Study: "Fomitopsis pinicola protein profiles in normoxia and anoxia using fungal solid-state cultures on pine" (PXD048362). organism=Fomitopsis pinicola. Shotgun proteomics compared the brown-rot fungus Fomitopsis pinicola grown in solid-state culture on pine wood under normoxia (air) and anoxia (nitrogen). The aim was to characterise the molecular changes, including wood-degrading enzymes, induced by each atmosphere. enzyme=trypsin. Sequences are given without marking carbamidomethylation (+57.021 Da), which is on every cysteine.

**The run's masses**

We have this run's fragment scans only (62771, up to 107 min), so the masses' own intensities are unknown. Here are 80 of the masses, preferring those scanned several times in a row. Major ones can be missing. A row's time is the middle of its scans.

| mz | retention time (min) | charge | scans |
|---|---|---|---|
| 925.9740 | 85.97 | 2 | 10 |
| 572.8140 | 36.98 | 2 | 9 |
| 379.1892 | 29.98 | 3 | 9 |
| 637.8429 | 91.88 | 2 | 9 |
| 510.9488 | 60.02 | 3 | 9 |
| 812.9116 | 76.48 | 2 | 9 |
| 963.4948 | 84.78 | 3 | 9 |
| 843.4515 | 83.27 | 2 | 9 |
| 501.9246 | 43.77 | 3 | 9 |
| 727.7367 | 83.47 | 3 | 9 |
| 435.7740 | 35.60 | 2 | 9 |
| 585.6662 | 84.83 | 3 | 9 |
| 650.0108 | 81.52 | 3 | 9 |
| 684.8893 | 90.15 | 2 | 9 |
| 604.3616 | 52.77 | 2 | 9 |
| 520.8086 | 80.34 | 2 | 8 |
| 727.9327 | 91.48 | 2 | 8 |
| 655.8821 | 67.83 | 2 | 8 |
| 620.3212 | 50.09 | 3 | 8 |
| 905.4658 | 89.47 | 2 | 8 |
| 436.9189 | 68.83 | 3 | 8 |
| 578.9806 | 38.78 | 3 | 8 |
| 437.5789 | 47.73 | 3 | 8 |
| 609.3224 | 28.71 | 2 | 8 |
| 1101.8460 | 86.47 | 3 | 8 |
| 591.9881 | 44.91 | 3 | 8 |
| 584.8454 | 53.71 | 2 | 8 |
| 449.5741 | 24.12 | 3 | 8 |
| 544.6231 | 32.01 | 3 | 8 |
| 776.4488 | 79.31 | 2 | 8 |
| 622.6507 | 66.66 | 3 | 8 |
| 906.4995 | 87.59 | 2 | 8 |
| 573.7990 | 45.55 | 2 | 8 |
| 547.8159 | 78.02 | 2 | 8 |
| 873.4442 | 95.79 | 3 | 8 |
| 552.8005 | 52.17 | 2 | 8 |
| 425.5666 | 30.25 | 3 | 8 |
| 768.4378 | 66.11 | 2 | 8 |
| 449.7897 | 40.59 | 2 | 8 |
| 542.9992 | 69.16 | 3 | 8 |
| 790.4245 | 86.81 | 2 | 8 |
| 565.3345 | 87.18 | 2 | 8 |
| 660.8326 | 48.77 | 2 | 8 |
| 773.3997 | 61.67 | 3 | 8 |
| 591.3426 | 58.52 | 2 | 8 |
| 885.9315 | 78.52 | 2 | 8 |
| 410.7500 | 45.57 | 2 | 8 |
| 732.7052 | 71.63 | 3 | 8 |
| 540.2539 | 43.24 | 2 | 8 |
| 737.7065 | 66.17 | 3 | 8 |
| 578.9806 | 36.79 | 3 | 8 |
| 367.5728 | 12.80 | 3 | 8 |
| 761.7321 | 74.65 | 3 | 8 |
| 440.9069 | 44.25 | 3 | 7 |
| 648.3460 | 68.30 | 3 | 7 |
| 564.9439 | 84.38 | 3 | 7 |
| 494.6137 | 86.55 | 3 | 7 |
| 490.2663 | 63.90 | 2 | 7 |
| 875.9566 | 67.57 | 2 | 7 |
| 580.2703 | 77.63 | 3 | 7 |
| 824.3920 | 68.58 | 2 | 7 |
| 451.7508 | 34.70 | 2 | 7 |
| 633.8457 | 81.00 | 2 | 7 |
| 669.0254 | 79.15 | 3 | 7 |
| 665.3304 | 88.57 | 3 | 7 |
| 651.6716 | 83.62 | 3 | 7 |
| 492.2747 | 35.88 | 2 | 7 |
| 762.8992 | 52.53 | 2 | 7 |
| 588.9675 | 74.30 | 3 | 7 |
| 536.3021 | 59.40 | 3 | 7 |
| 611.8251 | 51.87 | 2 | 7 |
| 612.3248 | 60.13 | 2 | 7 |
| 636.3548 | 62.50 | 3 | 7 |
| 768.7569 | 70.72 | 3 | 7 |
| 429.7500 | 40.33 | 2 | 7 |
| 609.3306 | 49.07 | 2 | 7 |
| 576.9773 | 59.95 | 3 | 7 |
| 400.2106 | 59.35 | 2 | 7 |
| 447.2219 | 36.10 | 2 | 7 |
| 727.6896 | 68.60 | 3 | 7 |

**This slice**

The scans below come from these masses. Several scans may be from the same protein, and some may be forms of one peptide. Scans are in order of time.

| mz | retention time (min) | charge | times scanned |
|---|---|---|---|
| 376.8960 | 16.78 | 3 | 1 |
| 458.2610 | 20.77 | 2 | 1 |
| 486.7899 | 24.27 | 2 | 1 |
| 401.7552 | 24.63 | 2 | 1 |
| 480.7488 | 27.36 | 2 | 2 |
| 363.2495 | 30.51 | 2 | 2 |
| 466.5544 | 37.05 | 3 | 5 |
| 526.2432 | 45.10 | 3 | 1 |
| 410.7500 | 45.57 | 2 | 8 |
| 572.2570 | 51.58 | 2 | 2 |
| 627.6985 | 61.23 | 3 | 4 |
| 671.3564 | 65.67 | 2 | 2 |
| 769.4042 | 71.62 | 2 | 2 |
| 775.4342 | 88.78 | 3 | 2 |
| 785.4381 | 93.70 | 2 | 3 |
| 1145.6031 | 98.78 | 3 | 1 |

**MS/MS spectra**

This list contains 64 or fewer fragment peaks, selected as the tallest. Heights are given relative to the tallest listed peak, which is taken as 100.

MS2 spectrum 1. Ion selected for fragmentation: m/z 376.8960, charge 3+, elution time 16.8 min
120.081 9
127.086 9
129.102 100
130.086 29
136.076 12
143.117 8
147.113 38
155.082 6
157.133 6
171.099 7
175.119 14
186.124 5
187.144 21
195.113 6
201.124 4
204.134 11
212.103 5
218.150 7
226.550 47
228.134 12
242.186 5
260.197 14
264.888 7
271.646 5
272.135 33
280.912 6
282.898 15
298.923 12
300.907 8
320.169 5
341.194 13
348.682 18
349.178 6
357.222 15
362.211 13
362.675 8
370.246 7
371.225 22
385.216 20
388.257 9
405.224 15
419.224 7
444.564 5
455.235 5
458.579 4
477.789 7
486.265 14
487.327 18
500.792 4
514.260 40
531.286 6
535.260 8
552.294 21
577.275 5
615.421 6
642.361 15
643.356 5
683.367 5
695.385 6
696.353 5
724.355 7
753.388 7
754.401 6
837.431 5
Assigned peaks: 147.113 -> y1, 260.197 -> y2, 388.257 -> y3, 487.327 -> y4, 615.421 -> y5, 272.135 -> b2, 385.216 -> b3, 514.260 -> b4, 642.361 -> b5, 129.102 -> y1-H2O, 130.086 -> y1-NH3, 242.186 -> y2-H2O, 370.246 -> y3-H2O, 477.789 -> y8-H2O++, 362.211 -> b6-H2O++, 357.222 -> a3, 486.265 -> a4, 371.225 -> p-NH3+++
Candidates:
1. RDLEKVQLK, high, 99%
Protein: 60S ribosomal protein L3 (FOMPIDRAFT_1022664, S8FN91, Fomitopsis schrenkii)

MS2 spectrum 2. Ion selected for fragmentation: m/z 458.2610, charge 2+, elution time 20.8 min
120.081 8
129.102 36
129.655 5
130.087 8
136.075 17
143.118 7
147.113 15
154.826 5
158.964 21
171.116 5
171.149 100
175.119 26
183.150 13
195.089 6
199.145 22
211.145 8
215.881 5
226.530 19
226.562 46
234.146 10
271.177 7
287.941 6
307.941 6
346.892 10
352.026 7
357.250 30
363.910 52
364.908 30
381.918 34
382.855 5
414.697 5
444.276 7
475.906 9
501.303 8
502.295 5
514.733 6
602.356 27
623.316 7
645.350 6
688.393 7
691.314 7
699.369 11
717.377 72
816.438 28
Assigned peaks: 147.113 -> y1, 357.250 -> y3, 444.276 -> y4, 501.303 -> y5, 602.356 -> y6, 717.377 -> y7, 816.438 -> y8, 199.145 -> b2, 129.102 -> y1-H2O, 130.087 -> y1-NH3, 699.369 -> y7-H2O, 171.149 -> a2, 183.150 -> int PI-CO, 211.145 -> int PI
Candidates:
1. VVDTGSPIK, high, 99%
Protein: ATP synthase subunit beta (FOMPIDRAFT_159522, S8FSB8, Fomitopsis schrenkii)

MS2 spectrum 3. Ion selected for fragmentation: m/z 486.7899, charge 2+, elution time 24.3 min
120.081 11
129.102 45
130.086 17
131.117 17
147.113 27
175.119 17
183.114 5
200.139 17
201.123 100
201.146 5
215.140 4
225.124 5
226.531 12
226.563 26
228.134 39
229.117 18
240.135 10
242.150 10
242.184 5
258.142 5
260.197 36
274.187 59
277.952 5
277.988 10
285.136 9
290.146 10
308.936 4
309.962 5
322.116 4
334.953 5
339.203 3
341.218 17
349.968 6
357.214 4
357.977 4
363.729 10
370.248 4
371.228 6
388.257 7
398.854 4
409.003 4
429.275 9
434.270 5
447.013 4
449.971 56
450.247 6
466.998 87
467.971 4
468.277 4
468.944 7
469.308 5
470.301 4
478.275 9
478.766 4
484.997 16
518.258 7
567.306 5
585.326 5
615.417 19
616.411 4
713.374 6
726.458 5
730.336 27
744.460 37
Against scan 1, the neutral mass is about 156.10 Da lighter. The peaks in common include scan 1's y1, y2, y3 and y5. Shifted by that mass: scan 1's b3 to 229.117 (b2 here).
Assigned peaks: 147.113 -> y1, 260.197 -> y2, 388.257 -> y3, 615.417 -> y5, 744.460 -> y6, 429.275 -> y7++, 229.117 -> b2, 585.326 -> b5, 713.374 -> b6, 129.102 -> y1-H2O, 130.086 -> y1-NH3, 242.184 -> y2-H2O, 371.228 -> y3-NH3, 470.301 -> y4-NH3, 363.729 -> y6-H2O++, 567.306 -> b5-H2O, 201.123 -> a2, 478.275 -> p-NH3++, 339.203 -> int EKV-H2O, 341.218 -> int VQL, 357.214 -> int EKV
Candidates:
1. DLEKVQLK, high, 99%
Protein: 60S ribosomal protein L3 (FOMPIDRAFT_1022664, S8FN91, Fomitopsis schrenkii)

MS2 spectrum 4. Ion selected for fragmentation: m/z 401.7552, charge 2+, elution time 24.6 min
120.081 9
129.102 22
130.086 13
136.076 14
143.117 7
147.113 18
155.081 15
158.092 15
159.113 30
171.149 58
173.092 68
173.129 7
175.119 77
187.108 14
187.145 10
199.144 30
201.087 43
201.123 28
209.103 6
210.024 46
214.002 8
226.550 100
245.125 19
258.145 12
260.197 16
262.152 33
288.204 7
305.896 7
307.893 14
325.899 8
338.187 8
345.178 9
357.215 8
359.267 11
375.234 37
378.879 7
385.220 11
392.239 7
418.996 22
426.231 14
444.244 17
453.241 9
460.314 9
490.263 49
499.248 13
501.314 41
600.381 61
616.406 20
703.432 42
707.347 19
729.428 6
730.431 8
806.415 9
Assigned peaks: 147.113 -> y1, 260.197 -> y2, 359.267 -> y3, 460.314 -> y4, 616.406 -> y6, 703.432 -> y7, 187.108 -> b2, 444.244 -> b5, 129.102 -> y1-H2O, 130.086 -> y1-NH3, 426.231 -> b5-H2O, 159.113 -> a2
Candidates:
1. VSGVTVIK, fairly high, 90%
Protein: Mitochondrial carrier protein (FOMPIDRAFT_1025127, S8E1H9, Fomitopsis schrenkii)

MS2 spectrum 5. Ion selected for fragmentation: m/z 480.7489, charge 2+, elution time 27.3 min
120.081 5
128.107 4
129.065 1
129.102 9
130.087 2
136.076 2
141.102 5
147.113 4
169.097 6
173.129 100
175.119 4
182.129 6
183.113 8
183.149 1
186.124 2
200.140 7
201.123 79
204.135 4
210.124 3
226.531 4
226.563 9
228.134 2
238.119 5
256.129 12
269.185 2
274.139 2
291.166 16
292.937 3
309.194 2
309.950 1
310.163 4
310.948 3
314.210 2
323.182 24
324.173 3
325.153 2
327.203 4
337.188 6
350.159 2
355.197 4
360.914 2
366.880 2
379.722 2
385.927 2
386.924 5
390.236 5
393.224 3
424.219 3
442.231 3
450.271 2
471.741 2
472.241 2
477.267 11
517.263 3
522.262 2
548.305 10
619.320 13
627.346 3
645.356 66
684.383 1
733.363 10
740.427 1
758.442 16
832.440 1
Assigned peaks: 175.119 -> y1, 393.224 -> y3, 522.262 -> y4, 619.320 -> y5, 310.163 -> y5++, 733.363 -> y6, 228.134 -> b2, 210.124 -> b2-H2O, 325.153 -> b3-NH3, 200.140 -> a2, 471.741 -> p-H2O++, 120.081 -> immonium F, 472.241 -> p-H2O++ 13C
Candidates:
1. QVNPEAFR, fairly high, 90%
Protein: Mitochondrial carrier protein (FOMPIDRAFT_1025127, S8E1H9, Fomitopsis schrenkii)
Looks chimeric with: TVIPASVSGK, 2+, precursor 479.78. Ions: 147.113 -> y1, 201.123 -> b2, 204.135 -> y2, 291.166 -> y3, 390.236 -> y4, 477.267 -> y5, 548.305 -> y6, 645.356 -> y7, 758.442 -> y8

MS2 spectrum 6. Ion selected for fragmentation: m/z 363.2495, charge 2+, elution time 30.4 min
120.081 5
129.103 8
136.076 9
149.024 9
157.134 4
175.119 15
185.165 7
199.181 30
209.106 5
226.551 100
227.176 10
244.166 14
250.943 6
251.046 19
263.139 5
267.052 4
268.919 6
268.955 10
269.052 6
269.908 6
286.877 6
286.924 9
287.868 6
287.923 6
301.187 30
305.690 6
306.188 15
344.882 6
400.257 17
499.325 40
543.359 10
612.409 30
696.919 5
Assigned peaks: 244.166 -> y2, 301.187 -> y3, 400.257 -> y4, 499.325 -> y5, 612.409 -> y6, 227.176 -> b2, 129.103 -> y1-H2O, 199.181 -> a2
Candidates:
1. ILVVGPK, fairly high, 95%
Protein: Mitochondrial carrier protein (FOMPIDRAFT_1025127, S8E1H9, Fomitopsis schrenkii)

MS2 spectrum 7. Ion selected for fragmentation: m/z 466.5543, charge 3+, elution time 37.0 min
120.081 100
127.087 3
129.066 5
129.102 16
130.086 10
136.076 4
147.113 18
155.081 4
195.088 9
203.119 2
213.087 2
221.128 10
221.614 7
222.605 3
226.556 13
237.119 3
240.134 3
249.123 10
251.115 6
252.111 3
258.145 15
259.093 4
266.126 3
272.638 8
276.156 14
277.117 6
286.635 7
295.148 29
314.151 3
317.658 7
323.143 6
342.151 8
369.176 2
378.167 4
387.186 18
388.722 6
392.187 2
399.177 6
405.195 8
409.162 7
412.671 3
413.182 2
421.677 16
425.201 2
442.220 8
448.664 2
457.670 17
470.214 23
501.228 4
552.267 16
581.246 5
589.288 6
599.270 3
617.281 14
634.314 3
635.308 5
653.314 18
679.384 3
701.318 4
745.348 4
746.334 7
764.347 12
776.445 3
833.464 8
Assigned peaks: 147.113 -> y1, 276.156 -> y2, 405.195 -> y3, 552.267 -> y4, 653.314 -> y5, 342.151 -> b3, 399.177 -> b4, 470.214 -> b5, 617.281 -> b6, 745.348 -> b7, 129.102 -> y1-H2O, 130.086 -> y1-NH3, 258.145 -> y2-H2O, 387.186 -> y3-H2O, 635.308 -> y5-H2O, 764.347 -> y6-NH3, 599.270 -> b6-H2O, 442.220 -> a5, 589.288 -> a6, 129.066 -> int GA, 195.088 -> int GH, 221.128 -> int TF-CO, 249.123 -> int TF, 252.111 -> int GHG, 259.093 -> int EE, 266.126 -> int HGA, 277.117 -> int FE, 323.143 -> int GHGA, 378.167 -> int TFE, 120.081 -> immonium F
Candidates:
1. FGHGAFQTFEEK, high, 99%
Protein: 60S ribosomal protein L3 (FOMPIDRAFT_1022664, S8FN91, Fomitopsis schrenkii)

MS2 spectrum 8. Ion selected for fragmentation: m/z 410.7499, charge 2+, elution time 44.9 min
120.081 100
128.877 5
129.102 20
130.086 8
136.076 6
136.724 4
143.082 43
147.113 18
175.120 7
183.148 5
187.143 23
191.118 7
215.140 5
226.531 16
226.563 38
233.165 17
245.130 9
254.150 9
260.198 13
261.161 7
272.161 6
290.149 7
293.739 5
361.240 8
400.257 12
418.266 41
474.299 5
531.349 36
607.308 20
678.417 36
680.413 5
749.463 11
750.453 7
Assigned peaks: 147.113 -> y1, 260.198 -> y2, 361.240 -> y3, 418.266 -> y4, 531.349 -> y5, 678.417 -> y6, 749.463 -> y7, 143.082 -> b2, 290.149 -> b3, 129.102 -> y1-H2O, 130.086 -> y1-NH3, 400.257 -> y4-H2O, 187.143 -> int TL-CO, 215.140 -> int TL, 233.165 -> int FL-CO, 254.150 -> int LGT-H2O, 261.161 -> int FL, 272.161 -> int LGT, 120.081 -> immonium F
Candidates:
1. AAFLGTLK, high, 99%
Protein: 60S ribosomal protein L3 (FOMPIDRAFT_1022664, S8FN91, Fomitopsis schrenkii)

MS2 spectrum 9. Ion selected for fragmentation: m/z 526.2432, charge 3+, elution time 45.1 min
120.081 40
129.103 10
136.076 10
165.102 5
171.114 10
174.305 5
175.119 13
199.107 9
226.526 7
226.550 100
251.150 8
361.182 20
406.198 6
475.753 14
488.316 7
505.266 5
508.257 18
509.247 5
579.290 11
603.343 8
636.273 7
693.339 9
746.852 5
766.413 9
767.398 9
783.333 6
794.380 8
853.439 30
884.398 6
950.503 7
Assigned peaks: 175.119 -> y1, 361.182 -> y3, 508.257 -> y4, 579.290 -> y5, 693.339 -> y6, 794.380 -> y7, 636.273 -> b5, 783.333 -> b6, 884.398 -> b7, 120.081 -> immonium F, 136.076 -> immonium Y
Candidates:
1. NYRDSFTNAFGER, high, 99%
Protein: Mitochondrial carrier protein (FOMPIDRAFT_1025127, S8E1H9, Fomitopsis schrenkii)
Looks chimeric with: TPSYDLSIR, 2+, precursor 526.27. Ions: 199.107 -> b2, 488.316 -> y4, 603.343 -> y5, 766.413 -> y6, 853.439 -> y7

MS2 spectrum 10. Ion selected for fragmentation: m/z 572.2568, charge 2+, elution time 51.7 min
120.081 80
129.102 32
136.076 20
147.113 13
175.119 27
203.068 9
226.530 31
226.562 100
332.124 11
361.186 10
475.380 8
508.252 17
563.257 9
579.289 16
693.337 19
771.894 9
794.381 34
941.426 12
Against scan 9, this peptide measures about 433.21 Da lighter. Recurring here: scan 9's y1, y3, y4, y5, y6 and y7. Moved by the same mass: scan 9's b5 to 203.068 (b2 here).
Assigned peaks: 175.119 -> y1, 361.186 -> y3, 508.252 -> y4, 579.289 -> y5, 693.337 -> y6, 794.381 -> y7, 203.068 -> b2, 332.124 -> b3-H2O, 563.257 -> p-H2O++, 120.081 -> immonium F
Candidates:
1. DSFTNAFGER, high, 99%
Protein: Mitochondrial carrier protein (FOMPIDRAFT_1025127, S8E1H9, Fomitopsis schrenkii)

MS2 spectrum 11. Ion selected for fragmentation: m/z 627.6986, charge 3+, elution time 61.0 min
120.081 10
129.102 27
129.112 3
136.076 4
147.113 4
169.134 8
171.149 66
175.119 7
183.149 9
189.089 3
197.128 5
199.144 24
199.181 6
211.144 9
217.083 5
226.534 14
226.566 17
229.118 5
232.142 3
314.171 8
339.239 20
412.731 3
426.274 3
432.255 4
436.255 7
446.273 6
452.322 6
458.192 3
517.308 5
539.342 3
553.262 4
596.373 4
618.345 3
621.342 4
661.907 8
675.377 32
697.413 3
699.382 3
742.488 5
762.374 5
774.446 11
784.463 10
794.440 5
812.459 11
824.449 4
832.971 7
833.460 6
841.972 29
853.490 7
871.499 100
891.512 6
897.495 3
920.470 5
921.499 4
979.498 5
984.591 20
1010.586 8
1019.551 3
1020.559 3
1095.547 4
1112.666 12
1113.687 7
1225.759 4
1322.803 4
Relative to scan 2, the neutral mass is about 965.57 Da heavier. Recurring here: scan 2's b2. Shifted by that mass: scan 2's y1 to 1112.666 (y11 here), y3 to 1322.803 (y13 here).
Assigned peaks: 175.119 -> y1, 232.142 -> y2, 446.273 -> y4, 517.308 -> y5, 618.345 -> y6, 675.377 -> y7, 774.446 -> y8, 871.499 -> y9, 436.255 -> y9++, 984.591 -> y10, 1112.666 -> y11, 1225.759 -> y12, 1322.803 -> y13, 661.907 -> y13++, 784.463 -> y16++, 841.972 -> y17++, 891.512 -> y18++, 199.144 -> b2, 314.171 -> b3, 897.495 -> b9, 1010.586 -> b10, 853.490 -> y9-H2O, 832.971 -> y17-H2O++, 833.460 -> y17-NH3++, 171.149 -> a2, 169.134 -> int PV-CO, 183.149 -> int PI-CO, 189.089 -> int DT-CO, 197.128 -> int PV, 211.144 -> int PI, 217.083 -> int DT, 339.239 -> int PIK, 452.322 -> int PIKI, 129.112 -> immonium R
Candidates:
1. VVDTGSPIKIPVGTATLGR, high, 99%
Protein: ATP synthase subunit beta (FOMPIDRAFT_159522, S8FSB8, Fomitopsis schrenkii)

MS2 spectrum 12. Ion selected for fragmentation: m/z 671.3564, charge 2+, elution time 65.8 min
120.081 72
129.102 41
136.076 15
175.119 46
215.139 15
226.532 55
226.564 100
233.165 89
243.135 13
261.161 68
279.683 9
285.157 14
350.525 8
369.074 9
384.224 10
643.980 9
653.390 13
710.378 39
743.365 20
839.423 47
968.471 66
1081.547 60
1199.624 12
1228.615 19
Assigned peaks: 175.119 -> y1, 710.378 -> y6, 839.423 -> y7, 968.471 -> y8, 1081.547 -> y9, 1228.615 -> y10, 261.161 -> b2, 233.165 -> a2, 215.139 -> int TL, 243.135 -> int LE, 120.081 -> immonium F, 136.076 -> immonium Y
Candidates:
1. IFLEEGTTLYR, high, 99%
Protein: Mitochondrial carrier protein (FOMPIDRAFT_1025127, S8E1H9, Fomitopsis schrenkii)

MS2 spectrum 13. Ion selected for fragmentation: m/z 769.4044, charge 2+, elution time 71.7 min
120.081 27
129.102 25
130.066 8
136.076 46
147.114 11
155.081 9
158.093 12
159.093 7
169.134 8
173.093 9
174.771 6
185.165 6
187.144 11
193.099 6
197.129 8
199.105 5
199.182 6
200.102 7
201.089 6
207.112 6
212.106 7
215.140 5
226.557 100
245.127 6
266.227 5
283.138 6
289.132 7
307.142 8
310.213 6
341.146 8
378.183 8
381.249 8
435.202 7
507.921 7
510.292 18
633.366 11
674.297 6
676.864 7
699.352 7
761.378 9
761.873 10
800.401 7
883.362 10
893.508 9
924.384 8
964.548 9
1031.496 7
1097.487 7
Assigned peaks: 147.114 -> y1, 633.366 -> y7, 893.508 -> y9, 964.548 -> y10, 676.864 -> y14++, 283.138 -> b3, 129.102 -> y1-H2O, 158.093 -> a2, 120.081 -> immonium F
Candidates:
1. NAPGSFALFGASAVTK, fairly high, 90%
Protein: Mitochondrial carrier protein (FOMPIDRAFT_1025127, S8E1H9, Fomitopsis schrenkii)

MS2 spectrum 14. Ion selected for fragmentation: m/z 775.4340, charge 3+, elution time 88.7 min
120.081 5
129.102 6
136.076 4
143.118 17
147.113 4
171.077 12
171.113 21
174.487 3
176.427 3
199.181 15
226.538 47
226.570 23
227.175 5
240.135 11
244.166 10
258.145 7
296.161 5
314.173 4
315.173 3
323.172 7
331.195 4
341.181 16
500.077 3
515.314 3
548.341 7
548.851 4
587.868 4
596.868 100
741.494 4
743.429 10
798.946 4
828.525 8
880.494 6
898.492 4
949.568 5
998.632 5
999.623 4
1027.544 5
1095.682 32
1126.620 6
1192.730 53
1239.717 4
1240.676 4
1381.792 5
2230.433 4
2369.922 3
Assigned peaks: 147.113 -> y1, 743.429 -> y7, 880.494 -> y8, 1027.544 -> y9, 1126.620 -> y10, 1239.717 -> y11, 898.492 -> y17++, 227.175 -> b2, 129.102 -> y1-H2O, 315.173 -> y6-NH3++, 199.181 -> a2, 120.081 -> immonium F
Candidates:
1. ILGSGTSGVAELLVFHPVDTIAK, fairly high, 90%
Protein: Mitochondrial carrier protein (FOMPIDRAFT_1025127, S8E1H9, Fomitopsis schrenkii)
Looks chimeric with: GLSTPPGLSILLASPK, 2+, precursor 775.96. Ions: 171.113 -> b2, 244.166 -> y2, 258.145 -> b3, 331.195 -> y3, 1095.682 -> y11, 1192.730 -> y12

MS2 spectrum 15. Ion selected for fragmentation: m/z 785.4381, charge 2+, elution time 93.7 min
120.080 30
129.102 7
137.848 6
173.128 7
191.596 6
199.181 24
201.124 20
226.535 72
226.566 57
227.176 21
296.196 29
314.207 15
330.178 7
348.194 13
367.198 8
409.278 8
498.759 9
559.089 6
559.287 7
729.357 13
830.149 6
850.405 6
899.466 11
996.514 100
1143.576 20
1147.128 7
Assigned peaks: 367.198 -> y3, 729.357 -> y7, 899.466 -> y9, 996.514 -> y10, 498.759 -> y10++, 1143.576 -> y11, 227.176 -> b2, 314.207 -> b3, 129.102 -> y1-H2O, 296.196 -> b3-H2O, 409.278 -> b4-H2O, 199.181 -> a2, 173.128 -> int LS-CO, 201.124 -> int LS, 330.178 -> int SLF-H2O, 348.194 -> int SLF, 559.287 -> int PGLGYA, 120.080 -> immonium F
Candidates:
1. LLSLFPGLGYAAGYK, high, 99%
Protein: Mitochondrial carrier protein (FOMPIDRAFT_1025127, S8E1H9, Fomitopsis schrenkii)

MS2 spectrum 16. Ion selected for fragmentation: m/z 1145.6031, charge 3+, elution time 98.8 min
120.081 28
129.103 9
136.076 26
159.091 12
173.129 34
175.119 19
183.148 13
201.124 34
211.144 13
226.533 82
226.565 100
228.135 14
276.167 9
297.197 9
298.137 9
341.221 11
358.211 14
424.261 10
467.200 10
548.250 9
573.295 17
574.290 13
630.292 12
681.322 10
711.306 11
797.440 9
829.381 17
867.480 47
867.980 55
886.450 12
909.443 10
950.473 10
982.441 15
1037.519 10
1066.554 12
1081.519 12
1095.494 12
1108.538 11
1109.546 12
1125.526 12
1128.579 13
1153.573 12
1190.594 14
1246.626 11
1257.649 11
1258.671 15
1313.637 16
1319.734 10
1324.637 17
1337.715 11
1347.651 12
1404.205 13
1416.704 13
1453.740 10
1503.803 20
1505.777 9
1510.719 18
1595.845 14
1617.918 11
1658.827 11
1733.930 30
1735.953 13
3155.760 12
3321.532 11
Assigned peaks: 175.119 -> y1, 573.295 -> y5, 886.450 -> y8, 1128.579 -> y10, 1313.637 -> y12, 1733.930 -> y16, 867.480 -> y16++, 1153.573 -> y21++, 201.124 -> b2, 1258.671 -> b12, 424.261 -> b5-H2O, 173.129 -> a2, 228.135 -> int GAV, 341.221 -> int ILN, 120.081 -> immonium F, 867.980 -> y16++ 13C
Candidates:
1. TVIGAVVDVQFETDNLPPILNALEVVDFHGGR, fairly high, 90%
Protein: ATP synthase subunit beta (FOMPIDRAFT_159522, S8FSB8, Fomitopsis schrenkii)

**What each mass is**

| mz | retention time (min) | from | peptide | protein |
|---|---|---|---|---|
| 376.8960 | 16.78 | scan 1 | RDLEKVQLK | 60S ribosomal protein L3 (S8FN91) |
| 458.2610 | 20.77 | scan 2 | VVDTGSPIK | ATP synthase subunit beta (S8FSB8) |
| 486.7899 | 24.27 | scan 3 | DLEKVQLK | 60S ribosomal protein L3 (S8FN91) |
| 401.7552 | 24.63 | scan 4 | VSGVTVIK | Mitochondrial carrier protein (S8E1H9) |
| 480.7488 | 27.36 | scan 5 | QVNPEAFR | Mitochondrial carrier protein (S8E1H9) |
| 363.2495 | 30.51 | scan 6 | ILVVGPK | Mitochondrial carrier protein (S8E1H9) |
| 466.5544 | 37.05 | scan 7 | FGHGAFQTFEEK | 60S ribosomal protein L3 (S8FN91) |
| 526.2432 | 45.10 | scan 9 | NYRDSFTNAFGER | Mitochondrial carrier protein (S8E1H9) |
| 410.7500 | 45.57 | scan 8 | AAFLGTLK | 60S ribosomal protein L3 (S8FN91) |
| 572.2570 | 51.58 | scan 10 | DSFTNAFGER | Mitochondrial carrier protein (S8E1H9) |
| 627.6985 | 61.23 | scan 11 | VVDTGSPIKIPVGTATLGR | ATP synthase subunit beta (S8FSB8) |
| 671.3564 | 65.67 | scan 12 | IFLEEGTTLYR | Mitochondrial carrier protein (S8E1H9) |
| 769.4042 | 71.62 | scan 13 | NAPGSFALFGASAVTK | Mitochondrial carrier protein (S8E1H9) |
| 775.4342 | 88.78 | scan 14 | ILGSGTSGVAELLVFHPVDTIAK | Mitochondrial carrier protein (S8E1H9) |
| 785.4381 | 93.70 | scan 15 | LLSLFPGLGYAAGYK | Mitochondrial carrier protein (S8E1H9) |
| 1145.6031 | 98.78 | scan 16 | TVIGAVVDVQFETDNLPPILNALEVVDFHGGR | ATP synthase subunit beta (S8FSB8) |

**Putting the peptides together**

- Scans 1, 3, 7 and 8: 4 peptides of 60S ribosomal protein L3 (FOMPIDRAFT_1022664, S8FN91, Fomitopsis schrenkii). These scans cover residues 350-358 and 366-385 of its 388 residues.
- Scans 2, 11 and 16: 3 peptides of ATP synthase subunit beta (FOMPIDRAFT_159522, S8FSB8, Fomitopsis schrenkii). These scans cover residues 74-105 and 136-154 of its 540 residues.
- Scans 4, 5, 6, 9, 10, 12, 13, 14 and 15: 9 peptides of Mitochondrial carrier protein (FOMPIDRAFT_1025127, S8E1H9, Fomitopsis schrenkii). These scans cover residues 17-39, 70-84, 105-117, 149-156, 163-173, 182-197, 248-255 and 274-280 of its 299 residues.